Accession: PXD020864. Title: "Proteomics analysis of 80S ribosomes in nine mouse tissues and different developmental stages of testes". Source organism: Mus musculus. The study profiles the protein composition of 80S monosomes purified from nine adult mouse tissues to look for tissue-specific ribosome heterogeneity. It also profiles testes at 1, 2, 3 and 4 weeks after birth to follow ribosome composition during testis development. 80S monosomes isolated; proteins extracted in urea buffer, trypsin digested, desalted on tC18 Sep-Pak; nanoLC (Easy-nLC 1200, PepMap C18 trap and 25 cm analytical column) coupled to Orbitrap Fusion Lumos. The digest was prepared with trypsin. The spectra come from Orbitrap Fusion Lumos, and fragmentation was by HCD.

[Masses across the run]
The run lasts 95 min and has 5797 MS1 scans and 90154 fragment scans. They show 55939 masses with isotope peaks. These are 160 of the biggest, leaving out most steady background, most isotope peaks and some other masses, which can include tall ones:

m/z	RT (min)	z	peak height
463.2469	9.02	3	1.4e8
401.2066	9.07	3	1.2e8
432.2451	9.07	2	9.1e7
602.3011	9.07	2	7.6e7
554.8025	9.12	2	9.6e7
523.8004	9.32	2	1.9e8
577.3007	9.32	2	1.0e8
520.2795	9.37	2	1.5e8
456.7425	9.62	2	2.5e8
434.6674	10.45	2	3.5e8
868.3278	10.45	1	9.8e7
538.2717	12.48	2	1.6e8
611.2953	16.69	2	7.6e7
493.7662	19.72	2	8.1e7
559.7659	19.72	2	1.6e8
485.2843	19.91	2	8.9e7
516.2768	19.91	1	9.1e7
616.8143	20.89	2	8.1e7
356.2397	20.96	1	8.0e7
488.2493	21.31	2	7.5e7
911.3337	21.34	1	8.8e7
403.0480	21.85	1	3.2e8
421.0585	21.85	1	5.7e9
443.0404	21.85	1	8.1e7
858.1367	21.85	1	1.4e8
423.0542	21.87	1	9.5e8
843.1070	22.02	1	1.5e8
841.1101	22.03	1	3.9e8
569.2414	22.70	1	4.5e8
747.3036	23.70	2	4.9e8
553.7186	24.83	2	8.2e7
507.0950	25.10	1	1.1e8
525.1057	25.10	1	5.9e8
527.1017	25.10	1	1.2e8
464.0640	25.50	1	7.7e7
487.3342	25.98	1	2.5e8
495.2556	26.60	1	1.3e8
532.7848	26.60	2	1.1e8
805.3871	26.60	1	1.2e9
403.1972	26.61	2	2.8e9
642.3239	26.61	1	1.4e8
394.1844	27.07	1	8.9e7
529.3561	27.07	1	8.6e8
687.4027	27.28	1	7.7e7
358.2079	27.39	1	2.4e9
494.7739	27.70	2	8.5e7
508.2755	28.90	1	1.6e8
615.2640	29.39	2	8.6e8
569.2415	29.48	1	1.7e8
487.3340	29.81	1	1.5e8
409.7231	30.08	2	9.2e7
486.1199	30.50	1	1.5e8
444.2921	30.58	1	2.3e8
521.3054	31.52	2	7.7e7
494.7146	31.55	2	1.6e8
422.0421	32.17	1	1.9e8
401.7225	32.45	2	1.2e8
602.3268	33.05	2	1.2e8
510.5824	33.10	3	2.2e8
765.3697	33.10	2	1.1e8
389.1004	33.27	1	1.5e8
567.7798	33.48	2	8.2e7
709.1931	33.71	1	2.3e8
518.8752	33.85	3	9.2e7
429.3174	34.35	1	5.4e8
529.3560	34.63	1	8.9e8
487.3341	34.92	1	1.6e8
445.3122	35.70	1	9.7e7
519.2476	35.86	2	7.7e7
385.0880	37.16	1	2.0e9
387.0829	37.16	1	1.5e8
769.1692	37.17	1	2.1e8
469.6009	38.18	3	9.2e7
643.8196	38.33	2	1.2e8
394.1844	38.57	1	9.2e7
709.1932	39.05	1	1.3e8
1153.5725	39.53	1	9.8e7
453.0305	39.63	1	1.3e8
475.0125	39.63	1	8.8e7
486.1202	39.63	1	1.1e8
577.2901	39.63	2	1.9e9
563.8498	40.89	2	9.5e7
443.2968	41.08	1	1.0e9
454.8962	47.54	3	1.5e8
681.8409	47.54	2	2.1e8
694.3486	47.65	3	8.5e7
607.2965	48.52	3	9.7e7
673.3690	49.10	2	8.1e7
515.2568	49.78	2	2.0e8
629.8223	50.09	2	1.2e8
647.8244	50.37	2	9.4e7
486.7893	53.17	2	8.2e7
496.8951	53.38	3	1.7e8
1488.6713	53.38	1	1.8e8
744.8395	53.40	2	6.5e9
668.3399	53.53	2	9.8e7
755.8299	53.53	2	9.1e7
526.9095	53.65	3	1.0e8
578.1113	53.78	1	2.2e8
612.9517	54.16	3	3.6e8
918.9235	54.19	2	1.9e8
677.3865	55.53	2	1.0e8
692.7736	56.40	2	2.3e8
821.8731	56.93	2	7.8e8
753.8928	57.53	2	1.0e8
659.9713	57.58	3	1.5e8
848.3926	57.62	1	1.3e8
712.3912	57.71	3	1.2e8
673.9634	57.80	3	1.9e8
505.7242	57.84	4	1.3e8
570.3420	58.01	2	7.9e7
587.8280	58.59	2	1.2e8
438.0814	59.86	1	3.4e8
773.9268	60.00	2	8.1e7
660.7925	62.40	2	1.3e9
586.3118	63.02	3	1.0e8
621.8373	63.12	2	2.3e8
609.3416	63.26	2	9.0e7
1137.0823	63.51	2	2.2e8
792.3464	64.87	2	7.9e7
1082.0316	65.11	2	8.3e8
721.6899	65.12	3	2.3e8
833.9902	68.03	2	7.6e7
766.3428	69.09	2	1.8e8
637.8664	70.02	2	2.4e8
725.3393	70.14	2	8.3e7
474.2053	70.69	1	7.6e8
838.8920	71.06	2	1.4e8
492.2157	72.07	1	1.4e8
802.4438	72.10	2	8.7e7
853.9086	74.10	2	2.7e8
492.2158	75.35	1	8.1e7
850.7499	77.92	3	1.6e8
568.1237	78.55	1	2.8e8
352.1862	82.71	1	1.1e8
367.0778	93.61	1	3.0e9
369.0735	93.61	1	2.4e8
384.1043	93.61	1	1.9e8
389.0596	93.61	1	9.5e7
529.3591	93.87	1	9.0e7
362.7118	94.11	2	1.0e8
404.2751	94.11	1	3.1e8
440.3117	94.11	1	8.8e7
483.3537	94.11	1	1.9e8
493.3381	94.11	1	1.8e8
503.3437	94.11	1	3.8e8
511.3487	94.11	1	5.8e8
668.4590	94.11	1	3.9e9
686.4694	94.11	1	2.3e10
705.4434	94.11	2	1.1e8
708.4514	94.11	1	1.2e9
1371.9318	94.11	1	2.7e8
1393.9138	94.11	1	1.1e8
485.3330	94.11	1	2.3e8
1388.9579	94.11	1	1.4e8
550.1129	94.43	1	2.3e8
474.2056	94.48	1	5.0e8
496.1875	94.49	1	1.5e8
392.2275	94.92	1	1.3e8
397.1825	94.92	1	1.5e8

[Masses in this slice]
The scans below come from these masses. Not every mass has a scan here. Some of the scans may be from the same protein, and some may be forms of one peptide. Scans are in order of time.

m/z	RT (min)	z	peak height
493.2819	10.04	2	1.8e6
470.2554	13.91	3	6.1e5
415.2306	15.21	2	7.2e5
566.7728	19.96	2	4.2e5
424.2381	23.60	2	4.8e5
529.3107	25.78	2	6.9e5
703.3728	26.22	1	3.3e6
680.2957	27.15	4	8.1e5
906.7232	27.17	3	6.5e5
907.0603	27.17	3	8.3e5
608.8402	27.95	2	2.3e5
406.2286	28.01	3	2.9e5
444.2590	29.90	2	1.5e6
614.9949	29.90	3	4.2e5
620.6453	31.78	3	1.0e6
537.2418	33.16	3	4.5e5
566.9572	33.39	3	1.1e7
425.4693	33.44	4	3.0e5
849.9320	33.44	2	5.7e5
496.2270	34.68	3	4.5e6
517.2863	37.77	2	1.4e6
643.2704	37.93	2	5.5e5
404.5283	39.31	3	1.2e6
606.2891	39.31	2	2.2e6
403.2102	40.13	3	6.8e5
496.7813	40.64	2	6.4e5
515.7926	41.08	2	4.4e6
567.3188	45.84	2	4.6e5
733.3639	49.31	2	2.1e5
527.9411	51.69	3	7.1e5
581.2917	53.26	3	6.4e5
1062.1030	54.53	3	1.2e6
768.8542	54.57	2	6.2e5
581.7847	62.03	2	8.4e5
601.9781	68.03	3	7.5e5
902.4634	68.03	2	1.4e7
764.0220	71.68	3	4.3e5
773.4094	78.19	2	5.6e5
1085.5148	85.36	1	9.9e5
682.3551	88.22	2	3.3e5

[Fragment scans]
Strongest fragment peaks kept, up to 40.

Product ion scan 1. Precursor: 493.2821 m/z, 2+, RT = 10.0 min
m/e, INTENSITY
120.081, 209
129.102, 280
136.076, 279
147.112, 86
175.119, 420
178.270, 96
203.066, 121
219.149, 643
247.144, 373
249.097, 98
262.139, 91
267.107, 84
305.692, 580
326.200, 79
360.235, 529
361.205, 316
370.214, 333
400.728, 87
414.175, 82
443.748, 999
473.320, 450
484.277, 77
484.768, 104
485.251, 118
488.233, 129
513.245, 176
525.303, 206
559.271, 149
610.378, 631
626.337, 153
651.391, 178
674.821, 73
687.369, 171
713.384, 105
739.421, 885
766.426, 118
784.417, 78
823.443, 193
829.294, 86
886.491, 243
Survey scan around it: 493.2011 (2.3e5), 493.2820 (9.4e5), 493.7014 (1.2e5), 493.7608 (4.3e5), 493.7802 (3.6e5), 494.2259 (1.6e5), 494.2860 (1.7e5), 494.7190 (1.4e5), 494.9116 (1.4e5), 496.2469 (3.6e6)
Peptide call: VFEHIGKR
Certainty: near certain, 99%
Could also be: none found
From: Catalase (Cat, P24270)
Fragment matches: 175.119 = y1, 360.235 = y3, 473.320 = y4, 610.378 = y5, 305.692 = y5^2, 739.421 = y6, 370.214 = y6^2, 886.491 = y7, 443.748 = y7^2, 247.144 = b2, 513.245 = b4, 361.205 = y6-H2O^2, 219.149 = a2, 485.251 = a4, 484.277 = parent-H2O^2, 484.768 = parent-NH3^2, 249.097 = internal-EH-H2O, 267.107 = internal-EH, 414.175 = internal-FEH, 120.081 = imm. F

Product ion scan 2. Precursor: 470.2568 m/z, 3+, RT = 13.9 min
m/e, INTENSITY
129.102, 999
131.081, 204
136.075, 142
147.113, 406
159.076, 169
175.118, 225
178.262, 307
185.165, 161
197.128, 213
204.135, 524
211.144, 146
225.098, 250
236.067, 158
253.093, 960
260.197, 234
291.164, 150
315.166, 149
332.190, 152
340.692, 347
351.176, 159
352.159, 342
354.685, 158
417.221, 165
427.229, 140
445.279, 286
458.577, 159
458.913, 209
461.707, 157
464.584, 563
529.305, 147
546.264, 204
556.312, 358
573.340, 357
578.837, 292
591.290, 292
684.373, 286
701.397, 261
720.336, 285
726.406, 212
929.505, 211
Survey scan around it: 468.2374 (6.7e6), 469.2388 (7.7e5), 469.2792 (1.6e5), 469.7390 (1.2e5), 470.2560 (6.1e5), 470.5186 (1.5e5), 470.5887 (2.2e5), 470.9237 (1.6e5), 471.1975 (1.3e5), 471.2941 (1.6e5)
Peptide call: DHVKEVQQLQGK
Certainty: near certain, 99%
Could also be: none found
From: Ribosome-binding protein 1 (Rrbp1, Q99PL5)
Fragment matches: 147.113 = y1, 204.135 = y2, 332.190 = y3, 445.279 = y4, 573.340 = y5, 701.397 = y6, 929.505 = y8, 529.305 = y9^2, 578.837 = y10^2, 253.093 = b2, 352.159 = b3, 354.685 = b6^2, 129.102 = y1-H2O, 315.166 = y3-NH3, 556.312 = y5-NH3, 684.373 = y6-NH3, 591.290 = b5-H2O, 225.098 = a2, 464.584 = parent-NH3^3, 427.229 = internal-QLQG

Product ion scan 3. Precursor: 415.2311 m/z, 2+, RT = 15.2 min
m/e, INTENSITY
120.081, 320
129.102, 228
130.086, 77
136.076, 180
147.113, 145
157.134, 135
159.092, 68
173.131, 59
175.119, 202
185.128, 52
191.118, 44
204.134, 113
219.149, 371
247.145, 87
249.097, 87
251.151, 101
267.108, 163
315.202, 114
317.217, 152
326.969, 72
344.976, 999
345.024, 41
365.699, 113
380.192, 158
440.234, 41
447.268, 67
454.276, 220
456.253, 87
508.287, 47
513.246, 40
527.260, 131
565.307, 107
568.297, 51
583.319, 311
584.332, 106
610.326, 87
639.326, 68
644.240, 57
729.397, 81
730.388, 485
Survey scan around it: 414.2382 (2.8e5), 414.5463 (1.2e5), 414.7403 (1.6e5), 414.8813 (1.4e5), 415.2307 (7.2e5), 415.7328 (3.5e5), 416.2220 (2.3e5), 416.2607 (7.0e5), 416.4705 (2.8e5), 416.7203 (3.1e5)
Against scan 1, the neutral mass is about 156.10 Da lighter. Shared peaks include scan 1's b2 and b4. Moved by the same mass: scan 1's y3 to 204.134 (y2 here), y4 to 317.217 (y3 here), y5 to 454.276 (y4 here), y6 to 583.319 (y5 here), y7 to 730.388 (y6 here).
Peptide call: VFEHIGK
Certainty: near certain, 99%
Could also be: none found
From: Catalase (Cat, P24270)
Fragment matches: 147.113 = y1, 204.134 = y2, 317.217 = y3, 454.276 = y4, 583.319 = y5, 730.388 = y6, 365.699 = y6^2, 247.145 = b2, 513.246 = b4, 129.102 = y1-H2O, 130.086 = y1-NH3, 565.307 = y5-H2O, 219.149 = a2, 249.097 = internal-EH-H2O, 251.151 = internal-HI, 267.108 = internal-EH, 380.192 = internal-EHI, 527.260 = internal-FEHI, 120.081 = imm. F

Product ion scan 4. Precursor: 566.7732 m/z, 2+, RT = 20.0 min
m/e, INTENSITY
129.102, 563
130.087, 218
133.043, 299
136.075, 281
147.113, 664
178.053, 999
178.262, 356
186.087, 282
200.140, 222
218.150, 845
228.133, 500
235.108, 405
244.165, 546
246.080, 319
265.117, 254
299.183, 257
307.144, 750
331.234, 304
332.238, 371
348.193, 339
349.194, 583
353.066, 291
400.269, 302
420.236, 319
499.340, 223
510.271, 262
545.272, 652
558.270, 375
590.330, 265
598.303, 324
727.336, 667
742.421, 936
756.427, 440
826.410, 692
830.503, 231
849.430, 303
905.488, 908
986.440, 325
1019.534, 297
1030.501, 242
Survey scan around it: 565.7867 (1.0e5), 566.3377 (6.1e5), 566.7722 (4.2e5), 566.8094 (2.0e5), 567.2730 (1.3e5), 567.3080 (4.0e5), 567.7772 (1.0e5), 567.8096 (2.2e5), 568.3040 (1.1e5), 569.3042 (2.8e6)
Peptide call: (carb)-VRPSDEVC(cam)K
Certainty: likely, 65%
Could also be: none found
From: Cystathionine beta-synthase (Cbs, Q91WT9), if the peptide is right
Fragment matches: 147.113 = y1, 307.144 = y2, 299.183 = b2, 598.303 = b5, 727.336 = b6, 826.410 = b7, 986.440 = b8, 129.102 = y1-H2O, 130.087 = y1-NH3, 558.270 = parent-NH3^2, 133.043 = imm. C(cam)

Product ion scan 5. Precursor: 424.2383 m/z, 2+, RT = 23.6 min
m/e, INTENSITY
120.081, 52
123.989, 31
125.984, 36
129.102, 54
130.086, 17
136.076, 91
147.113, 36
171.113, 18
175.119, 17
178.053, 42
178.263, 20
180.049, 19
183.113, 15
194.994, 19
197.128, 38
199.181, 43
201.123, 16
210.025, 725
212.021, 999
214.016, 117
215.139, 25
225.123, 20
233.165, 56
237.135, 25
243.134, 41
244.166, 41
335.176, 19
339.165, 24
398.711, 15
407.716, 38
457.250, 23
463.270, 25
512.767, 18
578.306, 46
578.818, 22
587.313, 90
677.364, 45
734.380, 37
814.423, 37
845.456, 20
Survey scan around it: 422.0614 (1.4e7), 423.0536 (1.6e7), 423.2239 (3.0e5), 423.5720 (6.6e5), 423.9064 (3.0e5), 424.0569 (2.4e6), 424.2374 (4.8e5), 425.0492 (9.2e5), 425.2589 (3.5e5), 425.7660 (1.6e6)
Peptide call: LGVGIC(cam)TK
Certainty: likely, 75%
Could also be: none found
Fragment matches: 147.113 = y1, 677.364 = y6, 734.380 = y7, 171.113 = b2, 129.102 = y1-H2O, 130.086 = y1-NH3

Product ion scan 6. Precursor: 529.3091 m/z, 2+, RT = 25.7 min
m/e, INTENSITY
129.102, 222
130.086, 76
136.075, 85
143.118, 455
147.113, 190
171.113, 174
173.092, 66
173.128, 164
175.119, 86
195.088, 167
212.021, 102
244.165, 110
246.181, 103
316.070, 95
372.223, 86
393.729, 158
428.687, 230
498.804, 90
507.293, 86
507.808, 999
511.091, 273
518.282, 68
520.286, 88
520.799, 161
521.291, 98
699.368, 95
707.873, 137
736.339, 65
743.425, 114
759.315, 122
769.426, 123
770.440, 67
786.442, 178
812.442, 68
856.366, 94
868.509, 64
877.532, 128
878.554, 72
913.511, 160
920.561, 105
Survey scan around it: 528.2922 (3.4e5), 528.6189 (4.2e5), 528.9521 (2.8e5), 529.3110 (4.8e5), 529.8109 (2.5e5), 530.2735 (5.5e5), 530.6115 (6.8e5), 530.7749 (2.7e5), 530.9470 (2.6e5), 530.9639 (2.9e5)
Peptide call: HGYIK(carb)GIVK
Certainty: likely, 75%
Could also be: none found
From: Large ribosomal subunit protein uL2 (Rpl8, P62918), if the peptide is right
Fragment matches: 147.113 = y1, 246.181 = y2, 920.561 = y8, 195.088 = b2, 812.442 = b7, 129.102 = y1-H2O, 130.086 = y1-NH3, 520.799 = parent-NH3^2, 136.075 = imm. Y

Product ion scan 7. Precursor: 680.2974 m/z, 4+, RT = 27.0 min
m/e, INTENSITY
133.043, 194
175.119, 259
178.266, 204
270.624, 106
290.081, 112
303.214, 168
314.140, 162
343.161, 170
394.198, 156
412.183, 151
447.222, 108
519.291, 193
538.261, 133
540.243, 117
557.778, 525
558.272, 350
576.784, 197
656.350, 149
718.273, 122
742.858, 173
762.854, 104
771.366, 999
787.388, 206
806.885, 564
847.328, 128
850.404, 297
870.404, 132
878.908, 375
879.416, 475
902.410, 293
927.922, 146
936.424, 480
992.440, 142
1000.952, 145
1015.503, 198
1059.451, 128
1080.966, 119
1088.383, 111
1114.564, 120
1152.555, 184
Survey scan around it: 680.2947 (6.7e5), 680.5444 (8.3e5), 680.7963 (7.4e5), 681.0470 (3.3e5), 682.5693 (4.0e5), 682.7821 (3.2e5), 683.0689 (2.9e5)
Peptide call: PSGTSQC(cam)EDGSAGGFQHLDMHSEKR
Certainty: near certain, 99%
Could also be: none found
From: Cystathionine beta-synthase (Cbs, Q91WT9)
Fragment matches: 175.119 = y1, 303.214 = y2, 519.291 = y4, 656.350 = y5, 787.388 = y6, 394.198 = y6^2, 902.410 = y7, 1015.503 = y8, 1152.555 = y9, 576.784 = y9^2, 742.858 = y12^2, 771.366 = y13^2, 806.885 = y14^2, 538.261 = y14^3, 850.404 = y15^2, 878.908 = y16^2, 936.424 = y17^2, 1000.952 = y18^2, 1080.966 = y19^2, 343.161 = b4, 718.273 = b7, 847.328 = b8, 762.854 = y13-NH3^2, 870.404 = y16-NH3^2, 927.922 = y17-NH3^2, 992.440 = y18-NH3^2, 412.183 = b5-H2O, 540.243 = b6-H2O, 1088.383 = b11-H2O, 290.081 = internal-C(cam)E, 133.043 = imm. C(cam), 879.416 = y16^2 13C

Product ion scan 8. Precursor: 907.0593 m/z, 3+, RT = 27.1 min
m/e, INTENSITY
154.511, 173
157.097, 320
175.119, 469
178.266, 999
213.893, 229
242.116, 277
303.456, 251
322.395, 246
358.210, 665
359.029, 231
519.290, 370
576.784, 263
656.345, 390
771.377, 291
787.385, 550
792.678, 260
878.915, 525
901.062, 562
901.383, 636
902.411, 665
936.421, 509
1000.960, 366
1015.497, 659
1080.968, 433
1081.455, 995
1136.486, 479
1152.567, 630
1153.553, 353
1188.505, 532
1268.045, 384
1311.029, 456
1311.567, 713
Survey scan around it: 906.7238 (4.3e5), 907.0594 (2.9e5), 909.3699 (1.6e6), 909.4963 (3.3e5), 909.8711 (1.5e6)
Peptide call: PSGTSQC(cam)EDGSAGGFQHLDMHSEKR via the M+1 peak
Certainty: near certain, 99%
Could also be: none found
From: Cystathionine beta-synthase (Cbs, Q91WT9)
Fragment matches: 175.119 = y1, 519.290 = y4, 656.345 = y5, 787.385 = y6, 902.411 = y7, 1015.497 = y8, 1152.567 = y9, 576.784 = y9^2, 771.377 = y13^2, 878.915 = y16^2, 936.421 = y17^2, 1000.960 = y18^2, 1080.968 = y19^2, 1188.505 = y21^2, 242.116 = b3, 1136.486 = y20-NH3^2, 157.097 = a2, 901.062 = parent-NH3^3

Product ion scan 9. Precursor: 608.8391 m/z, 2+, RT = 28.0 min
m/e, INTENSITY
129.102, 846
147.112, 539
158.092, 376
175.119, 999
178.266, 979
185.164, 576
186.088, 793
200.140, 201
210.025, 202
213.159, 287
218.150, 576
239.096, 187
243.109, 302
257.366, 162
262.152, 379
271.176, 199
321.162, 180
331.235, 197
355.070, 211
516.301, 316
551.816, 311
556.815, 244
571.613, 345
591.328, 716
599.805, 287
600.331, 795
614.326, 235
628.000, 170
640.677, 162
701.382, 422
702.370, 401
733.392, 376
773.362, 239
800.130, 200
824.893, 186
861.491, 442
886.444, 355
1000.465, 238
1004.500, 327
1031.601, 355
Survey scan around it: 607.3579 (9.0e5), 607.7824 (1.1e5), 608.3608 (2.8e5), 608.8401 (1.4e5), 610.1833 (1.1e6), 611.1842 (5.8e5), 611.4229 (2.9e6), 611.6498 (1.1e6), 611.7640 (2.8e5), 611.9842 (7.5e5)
Peptide call: NAGLKC(cam)ELLAK
Certainty: near certain, 99%
Could also be: none found
From: Cystathionine beta-synthase (Cbs, Q91WT9)
Fragment matches: 147.112 = y1, 218.150 = y2, 331.235 = y3, 733.392 = y6, 861.491 = y7, 1031.601 = y9, 516.301 = y9^2, 551.816 = y10^2, 186.088 = b2, 243.109 = b3, 773.362 = b7, 886.444 = b8, 129.102 = y1-H2O, 200.140 = y2-H2O, 158.092 = a2, 600.331 = parent-NH3^2

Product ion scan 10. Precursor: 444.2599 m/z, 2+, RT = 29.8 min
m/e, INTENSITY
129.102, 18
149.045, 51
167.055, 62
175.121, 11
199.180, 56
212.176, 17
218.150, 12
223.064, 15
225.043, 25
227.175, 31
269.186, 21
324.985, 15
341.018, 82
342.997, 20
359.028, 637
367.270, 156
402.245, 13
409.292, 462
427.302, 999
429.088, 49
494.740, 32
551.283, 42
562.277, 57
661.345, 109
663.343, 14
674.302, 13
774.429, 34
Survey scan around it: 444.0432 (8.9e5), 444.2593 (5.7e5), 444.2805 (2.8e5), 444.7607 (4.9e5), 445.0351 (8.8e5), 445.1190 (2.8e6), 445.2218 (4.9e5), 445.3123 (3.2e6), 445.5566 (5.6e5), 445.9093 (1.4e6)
Peptide call: ILVC(cam)VQR
Certainty: very likely, 90%
Could also be: none found
From: Ribosome quality control complex subunit NEMF (Nemf, Q8CCP0) (or a close relative)
Fragment matches: 175.121 = y1, 402.245 = y3, 562.277 = y4, 661.345 = y5, 774.429 = y6, 227.175 = b2, 199.180 = a2

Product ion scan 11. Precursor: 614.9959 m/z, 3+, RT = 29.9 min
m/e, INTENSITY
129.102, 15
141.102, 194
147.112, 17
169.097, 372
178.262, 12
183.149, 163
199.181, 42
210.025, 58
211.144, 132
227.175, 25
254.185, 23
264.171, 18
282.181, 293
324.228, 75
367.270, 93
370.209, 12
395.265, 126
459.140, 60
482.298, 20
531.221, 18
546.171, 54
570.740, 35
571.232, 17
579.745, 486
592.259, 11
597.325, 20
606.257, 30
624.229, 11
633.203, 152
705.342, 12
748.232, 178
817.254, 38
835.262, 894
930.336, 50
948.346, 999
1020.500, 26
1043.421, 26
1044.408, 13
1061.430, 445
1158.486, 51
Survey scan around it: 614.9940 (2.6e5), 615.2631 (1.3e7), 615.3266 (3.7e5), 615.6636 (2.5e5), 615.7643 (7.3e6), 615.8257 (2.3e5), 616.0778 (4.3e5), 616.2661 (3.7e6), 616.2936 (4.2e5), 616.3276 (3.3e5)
Peptide call: LTDIHGNALQYNKEVK
Certainty: toss-up, 60%
Could also be: none found
From: 3'(2'),5'-bisphosphate nucleotidase 1 (Bpnt1, Q9Z0S1), if the peptide is right
Fragment matches: 147.112 = y1, 129.102 = y1-H2O

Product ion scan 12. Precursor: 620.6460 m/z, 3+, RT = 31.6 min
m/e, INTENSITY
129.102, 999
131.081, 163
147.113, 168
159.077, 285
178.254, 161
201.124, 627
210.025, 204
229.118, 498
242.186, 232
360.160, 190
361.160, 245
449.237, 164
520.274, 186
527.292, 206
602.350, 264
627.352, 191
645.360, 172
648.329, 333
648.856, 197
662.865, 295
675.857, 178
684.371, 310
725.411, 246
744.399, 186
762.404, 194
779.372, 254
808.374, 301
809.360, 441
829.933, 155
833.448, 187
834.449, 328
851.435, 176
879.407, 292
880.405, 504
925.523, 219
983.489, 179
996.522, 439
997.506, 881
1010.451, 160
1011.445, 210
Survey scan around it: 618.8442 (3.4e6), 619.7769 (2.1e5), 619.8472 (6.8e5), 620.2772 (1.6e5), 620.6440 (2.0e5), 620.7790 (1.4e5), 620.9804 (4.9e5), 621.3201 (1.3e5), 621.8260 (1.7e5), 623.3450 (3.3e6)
Peptide call: ASGNYATVISHNPETK(carb)K
Certainty: long shot, 30%
Could also be: (carb)-ASGNYATVISHNPETKK [long shot, 5%]
From: Large ribosomal subunit protein uL2 (Rpl8, P62918), if the peptide is right
Fragment matches for the leading candidate: 147.113 = y1, 645.360 = y5, 983.489 = y8, 648.856 = y11^2, 684.371 = y12^2, 851.435 = y15^2, 159.077 = b2, 129.102 = y1-H2O, 627.352 = y5-H2O, 675.857 = y12-NH3^2, 131.081 = a2

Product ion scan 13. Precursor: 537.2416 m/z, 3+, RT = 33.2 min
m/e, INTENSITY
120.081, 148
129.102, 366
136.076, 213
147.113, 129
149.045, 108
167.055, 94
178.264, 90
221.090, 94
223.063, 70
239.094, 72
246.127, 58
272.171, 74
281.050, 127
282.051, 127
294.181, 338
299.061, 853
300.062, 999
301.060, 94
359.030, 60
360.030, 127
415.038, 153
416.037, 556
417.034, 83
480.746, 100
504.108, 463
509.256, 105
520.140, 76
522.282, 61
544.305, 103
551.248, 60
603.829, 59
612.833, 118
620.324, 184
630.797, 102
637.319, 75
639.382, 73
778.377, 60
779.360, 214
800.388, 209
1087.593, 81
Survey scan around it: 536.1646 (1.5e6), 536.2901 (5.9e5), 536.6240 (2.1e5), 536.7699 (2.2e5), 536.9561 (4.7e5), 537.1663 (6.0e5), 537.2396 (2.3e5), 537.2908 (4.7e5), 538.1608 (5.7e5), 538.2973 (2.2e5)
Peptide call: YGEAGDGPGWGGPHPR
Certainty: very likely, 90%
Could also be: none found
From: Valine--tRNA ligase (Vars1, Q9Z1Q9)
Fragment matches: 272.171 = y2, 620.324 = y6, 480.746 = y9^2, 509.256 = y10^2, 630.797 = y13^2, 221.090 = b2, 136.076 = imm. Y

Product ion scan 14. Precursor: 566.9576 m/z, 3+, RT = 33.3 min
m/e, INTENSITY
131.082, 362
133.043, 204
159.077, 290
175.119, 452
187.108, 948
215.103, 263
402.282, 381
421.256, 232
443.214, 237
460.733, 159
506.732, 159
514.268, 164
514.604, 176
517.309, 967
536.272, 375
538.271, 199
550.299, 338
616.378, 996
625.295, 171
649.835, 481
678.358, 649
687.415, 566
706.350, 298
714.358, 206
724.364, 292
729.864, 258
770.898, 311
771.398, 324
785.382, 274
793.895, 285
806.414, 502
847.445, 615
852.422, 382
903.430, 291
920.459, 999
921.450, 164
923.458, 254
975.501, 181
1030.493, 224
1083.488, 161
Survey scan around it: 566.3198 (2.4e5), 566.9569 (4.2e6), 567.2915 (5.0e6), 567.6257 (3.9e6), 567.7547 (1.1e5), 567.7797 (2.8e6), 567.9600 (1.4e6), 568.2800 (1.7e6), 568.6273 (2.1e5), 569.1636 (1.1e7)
Peptide call: SALEHSVQC(cam)AVDVKR
Certainty: near certain, 99%
Could also be: none found
From: Catalase (Cat, P24270)
Fragment matches: 175.119 = y1, 402.282 = y3, 517.309 = y4, 616.378 = y5, 687.415 = y6, 847.445 = y7, 975.501 = y8, 649.835 = y11^2, 714.358 = y12^2, 770.898 = y13^2, 514.268 = y13^3, 806.414 = y14^2, 159.077 = b2, 625.295 = b6, 724.364 = b7, 852.422 = b8, 506.732 = b9^2, 1083.488 = b10, 706.350 = b7-H2O, 131.082 = a2, 187.108 = internal-SV, 133.043 = imm. C(cam), 514.604 = y13^3 13C, 771.398 = y13^2 13C
Likely interfering peptide: DVNQQEFVR (2+), giving 215.103 = b2, 421.256 = y3, 550.299 = y4, 678.358 = y5, 920.459 = y7

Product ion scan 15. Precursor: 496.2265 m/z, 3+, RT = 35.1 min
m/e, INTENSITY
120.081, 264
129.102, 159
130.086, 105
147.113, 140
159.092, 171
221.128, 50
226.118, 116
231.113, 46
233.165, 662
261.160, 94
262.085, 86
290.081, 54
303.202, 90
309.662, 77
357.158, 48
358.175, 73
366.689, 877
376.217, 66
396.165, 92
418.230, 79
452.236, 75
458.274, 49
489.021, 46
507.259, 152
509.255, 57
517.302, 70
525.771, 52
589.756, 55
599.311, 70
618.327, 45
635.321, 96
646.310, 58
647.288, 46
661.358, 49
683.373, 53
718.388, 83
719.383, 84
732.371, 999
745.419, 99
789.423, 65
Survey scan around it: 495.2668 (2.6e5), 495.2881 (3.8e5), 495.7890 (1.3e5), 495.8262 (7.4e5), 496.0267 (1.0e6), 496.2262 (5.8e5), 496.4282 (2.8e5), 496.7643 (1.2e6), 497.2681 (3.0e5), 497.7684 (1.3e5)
Peptide call: C(cam)EFFNAGGSVKDR
Certainty: near certain, 99%
Could also be: none found
From: Cystathionine beta-synthase (Cbs, Q91WT9)
Fragment matches: 517.302 = y4, 661.358 = y6, 718.388 = y7, 789.423 = y8, 452.236 = y9^2, 525.771 = y10^2, 599.311 = y11^2, 290.081 = b2, 262.085 = a2, 120.081 = imm. F
Likely interfering peptide: FIPQMTAGK (2+), giving 147.113 = y1, 261.160 = b2, 376.217 = y4, 507.259 = y5, 635.321 = y6, 732.371 = y7

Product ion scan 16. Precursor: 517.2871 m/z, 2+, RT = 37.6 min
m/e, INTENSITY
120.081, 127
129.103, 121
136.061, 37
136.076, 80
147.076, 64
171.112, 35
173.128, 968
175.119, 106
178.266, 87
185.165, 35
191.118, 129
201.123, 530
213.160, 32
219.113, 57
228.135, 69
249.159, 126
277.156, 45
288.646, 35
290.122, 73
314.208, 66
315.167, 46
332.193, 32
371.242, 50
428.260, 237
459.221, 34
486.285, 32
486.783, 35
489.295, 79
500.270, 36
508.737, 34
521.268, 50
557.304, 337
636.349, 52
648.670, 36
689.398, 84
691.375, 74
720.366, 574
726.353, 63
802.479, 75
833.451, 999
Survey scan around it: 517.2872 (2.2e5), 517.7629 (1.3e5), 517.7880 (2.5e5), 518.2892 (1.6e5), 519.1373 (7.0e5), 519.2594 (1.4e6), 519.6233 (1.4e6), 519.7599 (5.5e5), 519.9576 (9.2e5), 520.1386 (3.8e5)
Peptide call: TVLYEGPVR
Certainty: near certain, 99%
Could also be: none found
From: Aspartate dehydrogenase domain-containing protein (Aspdh, Q9DCQ2)
Fragment matches: 175.119 = y1, 371.242 = y3, 428.260 = y4, 557.304 = y5, 720.366 = y6, 833.451 = y7, 201.123 = b2, 314.208 = b3, 173.128 = a2, 185.165 = internal-VL-CO, 213.160 = internal-VL, 249.159 = internal-LY-CO, 277.156 = internal-LY, 136.076 = imm. Y

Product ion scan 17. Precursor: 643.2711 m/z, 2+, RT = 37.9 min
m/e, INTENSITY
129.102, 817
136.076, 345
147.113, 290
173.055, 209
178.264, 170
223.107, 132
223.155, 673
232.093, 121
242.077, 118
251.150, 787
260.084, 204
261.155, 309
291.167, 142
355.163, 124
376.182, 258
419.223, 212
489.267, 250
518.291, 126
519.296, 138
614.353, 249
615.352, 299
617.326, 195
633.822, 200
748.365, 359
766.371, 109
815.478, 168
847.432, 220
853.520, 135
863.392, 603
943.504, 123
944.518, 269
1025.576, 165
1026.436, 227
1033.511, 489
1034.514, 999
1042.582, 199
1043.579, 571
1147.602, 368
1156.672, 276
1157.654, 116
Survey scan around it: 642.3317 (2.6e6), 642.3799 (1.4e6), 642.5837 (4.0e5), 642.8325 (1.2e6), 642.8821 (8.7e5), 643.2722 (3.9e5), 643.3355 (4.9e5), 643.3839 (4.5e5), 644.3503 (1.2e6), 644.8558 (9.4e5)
Peptide call: DGSYDMQIDNK
Certainty: near certain, 99%
Could also be: none found
From: Methylcrotonoyl-CoA carboxylase subunit alpha, mitochondrial (Mccc1, Q99MR8)
Fragment matches: 147.113 = y1, 261.155 = y2, 376.182 = y3, 489.267 = y4, 617.326 = y5, 748.365 = y6, 863.392 = y7, 173.055 = b2, 129.102 = y1-H2O, 242.077 = b3-H2O, 232.093 = a3, 136.076 = imm. Y

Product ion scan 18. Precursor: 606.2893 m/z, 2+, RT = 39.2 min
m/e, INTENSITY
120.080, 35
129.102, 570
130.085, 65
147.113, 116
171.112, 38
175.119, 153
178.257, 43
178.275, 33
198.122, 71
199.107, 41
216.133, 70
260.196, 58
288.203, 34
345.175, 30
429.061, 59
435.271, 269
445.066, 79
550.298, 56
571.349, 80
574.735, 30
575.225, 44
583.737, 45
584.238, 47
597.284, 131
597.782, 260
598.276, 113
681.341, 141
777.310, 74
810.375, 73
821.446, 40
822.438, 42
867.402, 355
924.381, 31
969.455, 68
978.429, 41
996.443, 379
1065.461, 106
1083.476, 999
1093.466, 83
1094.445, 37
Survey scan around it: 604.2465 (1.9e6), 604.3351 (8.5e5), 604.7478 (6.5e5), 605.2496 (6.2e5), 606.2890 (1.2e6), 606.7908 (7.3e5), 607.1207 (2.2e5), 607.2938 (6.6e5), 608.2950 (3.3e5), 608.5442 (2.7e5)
Peptide call: KSEGEMDFLR
Certainty: near certain, 99%
Could also be: none found
From: Eukaryotic translation initiation factor 3 subunit L (Eif3l, Q8QZY1)
Fragment matches: 175.119 = y1, 288.203 = y2, 435.271 = y3, 550.298 = y4, 681.341 = y5, 810.375 = y6, 867.402 = y7, 996.443 = y8, 1083.476 = y9, 216.133 = b2, 345.175 = b3, 777.310 = b7, 924.381 = b8, 978.429 = y8-H2O, 1065.461 = y9-H2O, 198.122 = b2-H2O, 199.107 = b2-NH3, 597.284 = parent-H2O^2, 597.782 = parent-NH3^2, 120.080 = imm. F

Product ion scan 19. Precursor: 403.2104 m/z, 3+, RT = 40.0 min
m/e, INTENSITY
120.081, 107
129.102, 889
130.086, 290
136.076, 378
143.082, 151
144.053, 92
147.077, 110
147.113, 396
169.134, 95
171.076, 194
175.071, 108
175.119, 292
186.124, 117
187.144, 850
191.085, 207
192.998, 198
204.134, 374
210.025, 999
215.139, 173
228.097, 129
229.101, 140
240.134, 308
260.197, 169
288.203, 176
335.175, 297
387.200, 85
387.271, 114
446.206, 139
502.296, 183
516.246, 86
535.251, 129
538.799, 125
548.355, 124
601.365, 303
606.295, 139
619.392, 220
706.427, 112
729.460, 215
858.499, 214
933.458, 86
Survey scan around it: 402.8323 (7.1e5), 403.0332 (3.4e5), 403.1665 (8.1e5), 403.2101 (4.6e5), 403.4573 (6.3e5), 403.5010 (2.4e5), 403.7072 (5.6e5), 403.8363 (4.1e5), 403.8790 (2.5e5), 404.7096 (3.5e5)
Peptide call: MSMEKVDVLR
Certainty: near certain, 99%
Could also be: none found
From: Cystathionine beta-synthase (Cbs, Q91WT9)
Fragment matches: 175.119 = y1, 288.203 = y2, 387.271 = y3, 502.296 = y4, 601.365 = y5, 729.460 = y6, 858.499 = y7, 538.799 = y9^2, 191.085 = a2

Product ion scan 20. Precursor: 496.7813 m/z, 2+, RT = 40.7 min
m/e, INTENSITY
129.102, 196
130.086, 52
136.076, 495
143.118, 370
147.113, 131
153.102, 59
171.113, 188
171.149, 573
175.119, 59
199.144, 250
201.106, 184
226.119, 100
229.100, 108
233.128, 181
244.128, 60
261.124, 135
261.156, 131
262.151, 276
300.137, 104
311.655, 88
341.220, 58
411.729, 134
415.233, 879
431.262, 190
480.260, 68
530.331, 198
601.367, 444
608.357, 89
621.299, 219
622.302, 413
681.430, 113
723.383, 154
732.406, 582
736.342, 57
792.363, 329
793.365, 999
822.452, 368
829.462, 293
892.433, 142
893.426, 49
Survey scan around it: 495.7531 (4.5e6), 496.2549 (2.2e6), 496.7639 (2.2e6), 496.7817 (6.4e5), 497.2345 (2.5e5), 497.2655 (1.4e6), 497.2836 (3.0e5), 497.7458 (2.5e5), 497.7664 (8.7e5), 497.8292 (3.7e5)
Peptide call: AVVDKWFK
Certainty: near certain, 99%
Could also be: none found
From: Cystathionine beta-synthase (Cbs, Q91WT9)
Fragment matches: 147.113 = y1, 480.260 = y3, 608.357 = y4, 723.383 = y5, 822.452 = y6, 411.729 = y6^2, 171.113 = b2, 129.102 = y1-H2O, 130.086 = y1-NH3, 153.102 = b2-H2O, 143.118 = a2
Likely interfering peptide: YPMAVGLNK (2+), giving 261.124 = b2, 261.156 = y2, 431.262 = y4, 530.331 = y5, 601.367 = y6, 732.406 = y7, 829.462 = y8

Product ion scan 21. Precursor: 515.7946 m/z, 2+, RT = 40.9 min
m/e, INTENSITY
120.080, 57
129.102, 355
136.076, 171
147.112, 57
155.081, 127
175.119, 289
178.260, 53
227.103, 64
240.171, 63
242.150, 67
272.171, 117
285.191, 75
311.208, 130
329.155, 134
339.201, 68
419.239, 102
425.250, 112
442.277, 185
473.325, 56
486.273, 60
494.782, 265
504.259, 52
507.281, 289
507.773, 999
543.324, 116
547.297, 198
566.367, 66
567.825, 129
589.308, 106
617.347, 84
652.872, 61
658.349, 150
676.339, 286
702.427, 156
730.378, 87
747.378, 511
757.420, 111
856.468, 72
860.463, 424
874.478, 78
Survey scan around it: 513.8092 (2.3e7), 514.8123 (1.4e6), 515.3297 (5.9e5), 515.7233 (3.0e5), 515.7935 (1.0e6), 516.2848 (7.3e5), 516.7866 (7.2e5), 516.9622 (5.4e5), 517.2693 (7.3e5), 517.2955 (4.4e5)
Peptide call: RGDFIPGLR
Certainty: near certain, 99%
Could also be: none found
From: Pyruvate dehydrogenase E1 component subunit alpha, somatic form, mitochondrial (Pdha1, P35486)
Fragment matches: 175.119 = y1, 442.277 = y4, 702.427 = y6, 874.478 = y8, 329.155 = b3, 589.308 = b5, 856.468 = b8, 425.250 = y4-NH3, 507.281 = parent-NH3^2, 120.080 = imm. F

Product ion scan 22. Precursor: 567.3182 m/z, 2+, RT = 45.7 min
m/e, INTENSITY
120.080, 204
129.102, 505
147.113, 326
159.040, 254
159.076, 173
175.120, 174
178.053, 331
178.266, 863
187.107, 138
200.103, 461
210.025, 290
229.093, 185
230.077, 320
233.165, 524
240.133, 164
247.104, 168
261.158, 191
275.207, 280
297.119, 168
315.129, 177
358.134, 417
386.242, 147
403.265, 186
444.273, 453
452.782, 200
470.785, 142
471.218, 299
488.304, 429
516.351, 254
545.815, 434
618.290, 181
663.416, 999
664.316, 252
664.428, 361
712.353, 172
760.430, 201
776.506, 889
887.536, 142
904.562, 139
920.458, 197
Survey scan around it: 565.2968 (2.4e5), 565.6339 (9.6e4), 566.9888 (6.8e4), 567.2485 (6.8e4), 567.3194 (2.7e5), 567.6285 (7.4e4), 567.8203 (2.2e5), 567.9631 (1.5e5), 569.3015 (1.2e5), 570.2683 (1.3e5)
Peptide call: (carb)-DAQLFIQKK
Certainty: very likely, 90%
Could also be: none found
From: Catalase (Cat, P24270)
Fragment matches: 147.113 = y1, 275.207 = y2, 403.265 = y3, 516.351 = y4, 663.416 = y5, 776.506 = y6, 904.562 = y7, 452.782 = y7^2, 488.304 = y8^2, 159.040 = b1, 230.077 = b2, 358.134 = b3, 471.218 = b4, 618.290 = b5, 129.102 = y1-H2O, 386.242 = y3-NH3, 887.536 = y7-NH3, 444.273 = y7-NH3^2, 200.103 = internal-AQ, 233.165 = internal-LF-CO, 261.158 = internal-LF, 120.080 = imm. F

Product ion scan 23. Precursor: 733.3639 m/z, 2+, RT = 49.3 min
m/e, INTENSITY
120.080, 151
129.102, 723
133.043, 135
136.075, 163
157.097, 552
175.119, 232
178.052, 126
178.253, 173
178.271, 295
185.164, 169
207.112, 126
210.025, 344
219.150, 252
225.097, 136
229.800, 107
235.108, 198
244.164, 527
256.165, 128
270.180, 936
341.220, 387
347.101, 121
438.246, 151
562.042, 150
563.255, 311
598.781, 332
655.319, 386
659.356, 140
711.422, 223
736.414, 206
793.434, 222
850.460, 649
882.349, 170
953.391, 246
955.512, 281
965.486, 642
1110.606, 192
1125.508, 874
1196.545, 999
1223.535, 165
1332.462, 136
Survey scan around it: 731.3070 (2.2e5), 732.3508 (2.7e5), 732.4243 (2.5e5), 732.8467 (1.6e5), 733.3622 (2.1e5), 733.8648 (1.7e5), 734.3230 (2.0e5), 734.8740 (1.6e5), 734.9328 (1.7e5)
Peptide call: (carb)-IIAC(cam)DGGGGALGHPK
Certainty: very likely, 85%
Could also be: none found
From: NADH dehydrogenase [ubiquinone] iron-sulfur protein 6, mitochondrial (Ndufs6, P52503)
Fragment matches: 244.164 = y2, 438.246 = y4, 736.414 = y8, 793.434 = y9, 850.460 = y10, 965.486 = y11, 1125.508 = y12, 563.255 = y12^2, 1196.545 = y13, 598.781 = y13^2, 655.319 = y14^2, 157.097 = b1, 270.180 = b2, 341.220 = b3, 129.102 = a1, 347.101 = internal-AC(cam)D, 133.043 = imm. C(cam)

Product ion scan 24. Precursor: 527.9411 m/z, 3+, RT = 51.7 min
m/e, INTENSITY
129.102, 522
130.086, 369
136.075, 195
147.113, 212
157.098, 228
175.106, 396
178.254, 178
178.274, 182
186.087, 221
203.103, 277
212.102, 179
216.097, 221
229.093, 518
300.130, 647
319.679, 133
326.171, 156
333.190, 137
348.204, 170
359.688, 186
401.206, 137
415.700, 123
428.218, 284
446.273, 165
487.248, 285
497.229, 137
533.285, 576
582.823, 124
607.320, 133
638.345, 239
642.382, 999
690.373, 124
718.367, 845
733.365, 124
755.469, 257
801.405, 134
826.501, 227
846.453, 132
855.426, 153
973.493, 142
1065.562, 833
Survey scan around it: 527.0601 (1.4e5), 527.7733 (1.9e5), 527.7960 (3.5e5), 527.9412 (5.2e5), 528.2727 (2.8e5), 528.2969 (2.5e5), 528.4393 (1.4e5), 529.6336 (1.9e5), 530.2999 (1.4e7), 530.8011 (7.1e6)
Peptide call: TTNTVPLHPYWPR
Certainty: very likely, 90%
Could also be: none found
From: 3-beta-hydroxysteroid-Delta(8),Delta(7)-isomerase (Ebp, P70245)
Fragment matches: 718.367 = y5, 359.688 = y5^2, 855.426 = y6, 428.218 = y6^2, 1065.562 = y8, 533.285 = y8^2, 582.823 = y9^2, 203.103 = b2, 846.453 = b8-H2O, 175.106 = a2, 348.204 = internal-PLH, 136.075 = imm. Y

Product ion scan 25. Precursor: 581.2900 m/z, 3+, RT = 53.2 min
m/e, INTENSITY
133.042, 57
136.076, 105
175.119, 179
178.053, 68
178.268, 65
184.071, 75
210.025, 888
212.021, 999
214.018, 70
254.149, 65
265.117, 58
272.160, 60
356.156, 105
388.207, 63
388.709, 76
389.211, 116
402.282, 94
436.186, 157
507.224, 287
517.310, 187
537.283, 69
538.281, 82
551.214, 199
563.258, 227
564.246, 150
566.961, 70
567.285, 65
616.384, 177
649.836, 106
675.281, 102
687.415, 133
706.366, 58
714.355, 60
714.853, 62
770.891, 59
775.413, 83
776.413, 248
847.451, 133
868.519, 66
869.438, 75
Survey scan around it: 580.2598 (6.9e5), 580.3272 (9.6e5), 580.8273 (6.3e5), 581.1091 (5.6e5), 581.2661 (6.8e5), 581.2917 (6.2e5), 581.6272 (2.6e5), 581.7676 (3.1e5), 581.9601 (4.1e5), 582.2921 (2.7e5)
Against scan 14, this peptide measures about 43.00 Da heavier. Recurring here: scan 14's y3, y4, y5, y6, y7, y11^2, y12^2 and y13^2.
Peptide call: (carb)-SALEHSVQC(cam)AVDVKR
Certainty: very likely, 90%
Could also be: none found
From: Catalase (Cat, P24270)
Fragment matches: 175.119 = y1, 402.282 = y3, 517.310 = y4, 616.384 = y5, 687.415 = y6, 847.451 = y7, 649.836 = y11^2, 714.355 = y12^2, 770.891 = y13^2, 184.071 = b2-H2O, 563.258 = b5-H2O, 133.042 = imm. C(cam), 714.853 = y12^2 13C

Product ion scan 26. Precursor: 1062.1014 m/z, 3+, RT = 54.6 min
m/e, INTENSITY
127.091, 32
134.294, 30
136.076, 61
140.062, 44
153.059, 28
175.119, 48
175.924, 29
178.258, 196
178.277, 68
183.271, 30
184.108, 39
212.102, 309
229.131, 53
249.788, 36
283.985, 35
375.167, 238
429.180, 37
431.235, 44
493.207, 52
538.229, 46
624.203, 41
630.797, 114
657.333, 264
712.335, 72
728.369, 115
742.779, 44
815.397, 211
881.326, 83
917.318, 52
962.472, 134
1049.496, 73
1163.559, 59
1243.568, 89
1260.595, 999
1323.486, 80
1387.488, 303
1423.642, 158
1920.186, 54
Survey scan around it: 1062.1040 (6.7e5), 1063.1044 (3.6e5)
Peptide call: DGPMC(cam)M(ox)HDNQGGAPNYYPNSFSAPEQQR
Certainty: toss-up, 45%
Could also be: DGPM(ox)C(cam)MHDNQGGAPNYYPNSFSAPEQQR [toss-up, 45%]
From: Catalase (Cat, P24270)
Fragment matches for the leading candidate: 175.119 = y1, 431.235 = y3, 657.333 = y5, 728.369 = y6, 815.397 = y7, 962.472 = y8, 1049.496 = y9, 1163.559 = y10, 1260.595 = y11, 630.797 = y11^2, 1423.642 = y12, 712.335 = y12^2, 1387.488 = b13, 742.779 = b14^2, 881.326 = b16^2, 1243.568 = y11-NH3, 1323.486 = b13-CH4SO, 184.108 = internal-PN-CO, 212.102 = internal-PN, 375.167 = internal-PNY, 538.229 = internal-PNYY, 136.076 = imm. Y

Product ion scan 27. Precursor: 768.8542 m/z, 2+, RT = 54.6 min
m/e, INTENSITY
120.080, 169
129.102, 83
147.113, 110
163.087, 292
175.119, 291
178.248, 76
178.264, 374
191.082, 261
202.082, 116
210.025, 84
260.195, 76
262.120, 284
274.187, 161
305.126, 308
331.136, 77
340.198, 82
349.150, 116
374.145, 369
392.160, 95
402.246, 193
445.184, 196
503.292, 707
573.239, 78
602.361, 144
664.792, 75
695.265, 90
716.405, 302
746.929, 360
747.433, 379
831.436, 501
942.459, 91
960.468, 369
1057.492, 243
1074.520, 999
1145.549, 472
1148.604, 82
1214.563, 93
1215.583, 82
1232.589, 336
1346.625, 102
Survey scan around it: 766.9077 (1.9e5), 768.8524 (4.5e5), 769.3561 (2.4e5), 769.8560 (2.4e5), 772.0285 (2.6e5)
Peptide call: (carb)-FNSANEDNVTQVR
Certainty: very likely, 90%
Could also be: none found
From: Catalase (Cat, P24270)
Fragment matches: 175.119 = y1, 274.187 = y2, 402.246 = y3, 503.292 = y4, 602.361 = y5, 716.405 = y6, 831.436 = y7, 960.468 = y8, 1074.520 = y9, 1145.549 = y10, 1232.589 = y11, 1346.625 = y12, 191.082 = b1, 305.126 = b2, 392.160 = b3, 942.459 = y8-H2O, 1057.492 = y9-NH3, 1214.563 = y11-H2O, 374.145 = b3-H2O, 445.184 = b4-H2O, 163.087 = a1, 202.082 = internal-NS, 120.080 = imm. F

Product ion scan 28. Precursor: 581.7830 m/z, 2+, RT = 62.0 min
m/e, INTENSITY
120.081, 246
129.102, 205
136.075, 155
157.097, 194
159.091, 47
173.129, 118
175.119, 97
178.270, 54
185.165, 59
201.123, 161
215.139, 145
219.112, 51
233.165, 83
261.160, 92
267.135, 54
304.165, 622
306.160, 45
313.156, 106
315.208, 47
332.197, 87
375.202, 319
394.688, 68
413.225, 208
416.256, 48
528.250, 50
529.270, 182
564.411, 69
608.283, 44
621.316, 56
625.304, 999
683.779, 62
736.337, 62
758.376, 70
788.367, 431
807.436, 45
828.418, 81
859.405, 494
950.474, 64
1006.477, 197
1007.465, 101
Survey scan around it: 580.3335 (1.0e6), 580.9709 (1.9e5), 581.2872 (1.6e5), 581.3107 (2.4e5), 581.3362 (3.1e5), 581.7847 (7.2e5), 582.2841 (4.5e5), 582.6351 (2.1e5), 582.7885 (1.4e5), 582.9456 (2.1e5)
Peptide call: (carb)-LFAYPDTHR
Certainty: very likely, 90%
Could also be: none found
From: Catalase (Cat, P24270)
Fragment matches: 175.119 = y1, 413.225 = y3, 528.250 = y4, 625.304 = y5, 313.156 = y5^2, 788.367 = y6, 394.688 = y6^2, 859.405 = y7, 1006.477 = y8, 157.097 = b1, 304.165 = b2, 375.202 = b3, 608.283 = y5-NH3, 129.102 = a1, 219.112 = internal-FA, 120.081 = imm. F, 136.075 = imm. Y

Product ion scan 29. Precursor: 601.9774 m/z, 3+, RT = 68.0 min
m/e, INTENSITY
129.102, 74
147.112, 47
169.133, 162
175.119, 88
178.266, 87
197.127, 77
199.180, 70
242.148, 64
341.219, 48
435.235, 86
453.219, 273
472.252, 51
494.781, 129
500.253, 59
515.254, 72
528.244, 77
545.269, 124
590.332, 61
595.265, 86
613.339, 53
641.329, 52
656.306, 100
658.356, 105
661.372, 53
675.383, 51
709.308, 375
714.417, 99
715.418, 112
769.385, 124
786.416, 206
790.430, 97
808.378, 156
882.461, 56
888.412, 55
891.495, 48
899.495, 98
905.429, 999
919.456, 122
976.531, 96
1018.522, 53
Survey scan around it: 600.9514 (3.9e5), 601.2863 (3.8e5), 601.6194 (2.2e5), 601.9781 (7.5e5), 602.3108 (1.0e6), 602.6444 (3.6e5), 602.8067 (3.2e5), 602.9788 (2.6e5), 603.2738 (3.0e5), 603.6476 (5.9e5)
Peptide call: LGPNYLQIPVNC(cam)PYR
Certainty: near certain, 99%
Could also be: none found
From: Catalase (Cat, P24270)
Fragment matches: 175.119 = y1, 435.235 = y3, 595.265 = y4, 709.308 = y5, 808.378 = y6, 905.429 = y7, 453.219 = y7^2, 1018.522 = y8, 545.269 = b5, 658.356 = b6, 786.416 = b7, 899.495 = b8, 888.412 = y7-NH3, 528.244 = b5-NH3, 641.329 = b6-NH3, 769.385 = b7-NH3, 169.133 = internal-PV-CO, 197.127 = internal-PV, 242.148 = internal-LQ

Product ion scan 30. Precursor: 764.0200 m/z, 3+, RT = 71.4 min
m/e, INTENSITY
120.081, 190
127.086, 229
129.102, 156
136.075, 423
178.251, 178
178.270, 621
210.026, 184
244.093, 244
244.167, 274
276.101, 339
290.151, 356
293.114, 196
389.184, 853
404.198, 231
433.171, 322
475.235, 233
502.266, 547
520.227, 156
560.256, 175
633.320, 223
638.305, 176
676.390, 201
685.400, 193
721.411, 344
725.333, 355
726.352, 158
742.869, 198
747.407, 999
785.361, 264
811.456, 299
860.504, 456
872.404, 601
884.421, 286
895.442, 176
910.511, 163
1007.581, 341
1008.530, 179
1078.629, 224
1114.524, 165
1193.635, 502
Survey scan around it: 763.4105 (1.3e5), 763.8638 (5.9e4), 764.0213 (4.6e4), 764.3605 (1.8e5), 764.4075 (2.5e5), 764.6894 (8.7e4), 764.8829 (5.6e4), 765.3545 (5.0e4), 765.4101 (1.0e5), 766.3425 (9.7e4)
Peptide call: MQKGDPQVYEELFSYAC(cam)PK
Certainty: near certain, 99%
Could also be: none found
From: Eukaryotic translation initiation factor 3 subunit L (Eif3l, Q8QZY1)
Fragment matches: 244.167 = y2, 404.198 = y3, 475.235 = y4, 638.305 = y5, 725.333 = y6, 872.404 = y7, 1114.524 = y9, 560.256 = b5, 785.361 = b7, 884.421 = b8, 129.102 = y1-H2O, 120.081 = imm. F, 136.075 = imm. Y

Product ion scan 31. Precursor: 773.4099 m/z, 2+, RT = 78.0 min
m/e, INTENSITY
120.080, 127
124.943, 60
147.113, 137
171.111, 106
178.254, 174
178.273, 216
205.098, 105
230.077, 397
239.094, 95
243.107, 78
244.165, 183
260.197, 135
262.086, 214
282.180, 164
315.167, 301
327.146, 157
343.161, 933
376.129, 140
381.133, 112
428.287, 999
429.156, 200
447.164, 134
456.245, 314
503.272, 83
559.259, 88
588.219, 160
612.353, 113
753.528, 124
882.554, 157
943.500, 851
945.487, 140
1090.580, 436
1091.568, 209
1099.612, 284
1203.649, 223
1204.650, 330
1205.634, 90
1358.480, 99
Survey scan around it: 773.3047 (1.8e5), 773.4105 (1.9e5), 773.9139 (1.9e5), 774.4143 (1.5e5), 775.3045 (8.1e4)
Peptide call: (carb)-DAILFPSFIHSQK
Certainty: toss-up, 40%
Could also be: (carb)-DALLFPSFIHSQK [toss-up, 40%]
From: Catalase (Cat, P24270), if the peptide is right
Fragment matches for the leading candidate: 147.113 = y1, 612.353 = y5, 943.500 = y8, 1203.649 = y10, 230.077 = b2, 343.161 = b3, 456.245 = b4, 315.167 = a3, 120.080 = imm. F, 1204.650 = y10 13C

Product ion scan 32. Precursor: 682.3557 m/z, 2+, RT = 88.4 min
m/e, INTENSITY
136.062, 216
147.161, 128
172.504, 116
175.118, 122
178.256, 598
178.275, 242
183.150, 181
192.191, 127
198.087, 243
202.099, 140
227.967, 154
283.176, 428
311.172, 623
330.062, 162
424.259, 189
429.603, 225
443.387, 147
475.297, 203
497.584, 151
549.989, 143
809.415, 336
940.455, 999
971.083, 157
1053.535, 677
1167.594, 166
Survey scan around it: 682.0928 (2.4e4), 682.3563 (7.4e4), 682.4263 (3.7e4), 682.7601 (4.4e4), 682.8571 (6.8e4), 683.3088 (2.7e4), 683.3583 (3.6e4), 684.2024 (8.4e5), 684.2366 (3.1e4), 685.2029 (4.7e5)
Peptide call: (carb)-GPILMELQTYR
Certainty: very likely, 85%
Could also be: none found
From: Pyruvate dehydrogenase E1 component subunit alpha, somatic form, mitochondrial (Pdha1, P35486)
Fragment matches: 175.118 = y1, 809.415 = y6, 940.455 = y7, 1053.535 = y8, 198.087 = b2, 311.172 = b3, 424.259 = b4, 283.176 = a3

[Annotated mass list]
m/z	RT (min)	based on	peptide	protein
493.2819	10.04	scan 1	VFEHIGKR	Cat
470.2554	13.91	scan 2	DHVKEVQQLQGK	Rrbp1
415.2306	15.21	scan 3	VFEHIGK	Cat
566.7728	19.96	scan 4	(carb)-VRPSDEVC(cam)K (uncertain)	Cbs, if the peptide is right
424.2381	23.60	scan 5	LGVGIC(cam)TK (uncertain)	-
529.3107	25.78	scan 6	HGYIK(carb)GIVK (uncertain)	Rpl8, if the peptide is right
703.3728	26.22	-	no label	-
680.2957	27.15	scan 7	PSGTSQC(cam)EDGSAGGFQHLDMHSEKR	Cbs
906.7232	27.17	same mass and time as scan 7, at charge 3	PSGTSQC(cam)EDGSAGGFQHLDMHSEKR	Cbs
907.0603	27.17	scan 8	PSGTSQC(cam)EDGSAGGFQHLDMHSEKR via the M+1 peak	Cbs
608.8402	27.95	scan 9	NAGLKC(cam)ELLAK	Cbs
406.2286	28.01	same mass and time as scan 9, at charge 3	NAGLKC(cam)ELLAK	Cbs
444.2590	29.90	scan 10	ILVC(cam)VQR	Nemf (or a close relative)
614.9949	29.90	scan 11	LTDIHGNALQYNKEVK (uncertain)	Bpnt1, if the peptide is right
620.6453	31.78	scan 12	ASGNYATVISHNPETK(carb)K (only a guess)	Rpl8, if the peptide is right
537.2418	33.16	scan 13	YGEAGDGPGWGGPHPR	Vars1
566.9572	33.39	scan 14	SALEHSVQC(cam)AVDVKR	Cat
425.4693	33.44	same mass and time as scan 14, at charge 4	SALEHSVQC(cam)AVDVKR	Cat
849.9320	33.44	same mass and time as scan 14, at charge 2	SALEHSVQC(cam)AVDVKR	Cat
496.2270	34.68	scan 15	C(cam)EFFNAGGSVKDR	Cbs
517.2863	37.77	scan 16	TVLYEGPVR	Aspdh
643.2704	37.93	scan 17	DGSYDMQIDNK	Mccc1
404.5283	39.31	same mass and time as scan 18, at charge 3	KSEGEMDFLR	Eif3l
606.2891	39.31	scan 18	KSEGEMDFLR	Eif3l
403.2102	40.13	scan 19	MSMEKVDVLR	Cbs
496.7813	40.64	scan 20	AVVDKWFK	Cbs
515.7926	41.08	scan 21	RGDFIPGLR	Pdha1
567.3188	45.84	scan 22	(carb)-DAQLFIQKK	Cat
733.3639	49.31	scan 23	(carb)-IIAC(cam)DGGGGALGHPK	Ndufs6
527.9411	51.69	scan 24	TTNTVPLHPYWPR	Ebp
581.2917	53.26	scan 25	(carb)-SALEHSVQC(cam)AVDVKR	Cat
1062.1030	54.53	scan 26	DGPMC(cam)M(ox)HDNQGGAPNYYPNSFSAPEQQR (site uncertain)	Cat
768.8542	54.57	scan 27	(carb)-FNSANEDNVTQVR	Cat
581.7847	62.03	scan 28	(carb)-LFAYPDTHR	Cat
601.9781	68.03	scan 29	LGPNYLQIPVNC(cam)PYR	Cat
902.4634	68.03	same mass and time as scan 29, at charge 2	LGPNYLQIPVNC(cam)PYR	Cat
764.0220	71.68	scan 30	MQKGDPQVYEELFSYAC(cam)PK	Eif3l
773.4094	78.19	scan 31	(carb)-DAILFPSFIHSQK (only a guess)	Cat, if the peptide is right
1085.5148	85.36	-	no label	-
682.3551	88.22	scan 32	(carb)-GPILMELQTYR	Pdha1

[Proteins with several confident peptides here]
- Scans 1, 3, 14, 22, 25, 26, 27, 28 and 29: 8 peptides of Catalase (Cat, P24270). These scans cover residues 99-106, 355-363, 366-380, 389-444 and 469-477 of its 527 residues. Scan 31 may belong here too.
- Scans 7, 8, 9, 15, 19 and 20: 5 peptides of Cystathionine beta-synthase (Cbs, Q91WT9). These scans cover residues 2-26, 95-118, 170-179 and 315-322 of its 561 residues. Scan 4 may belong here too.
- Scans 18 and 30: 2 peptides of Eukaryotic translation initiation factor 3 subunit L (Eif3l, Q8QZY1). These scans cover residues 207-216 and 401-419 of its 564 residues.
- Scans 21 and 32: 2 peptides of Pyruvate dehydrogenase E1 component subunit alpha, somatic form, mitochondrial (Pdha1, P35486). These scans cover residues 245-253 and 278-288 of its 390 residues.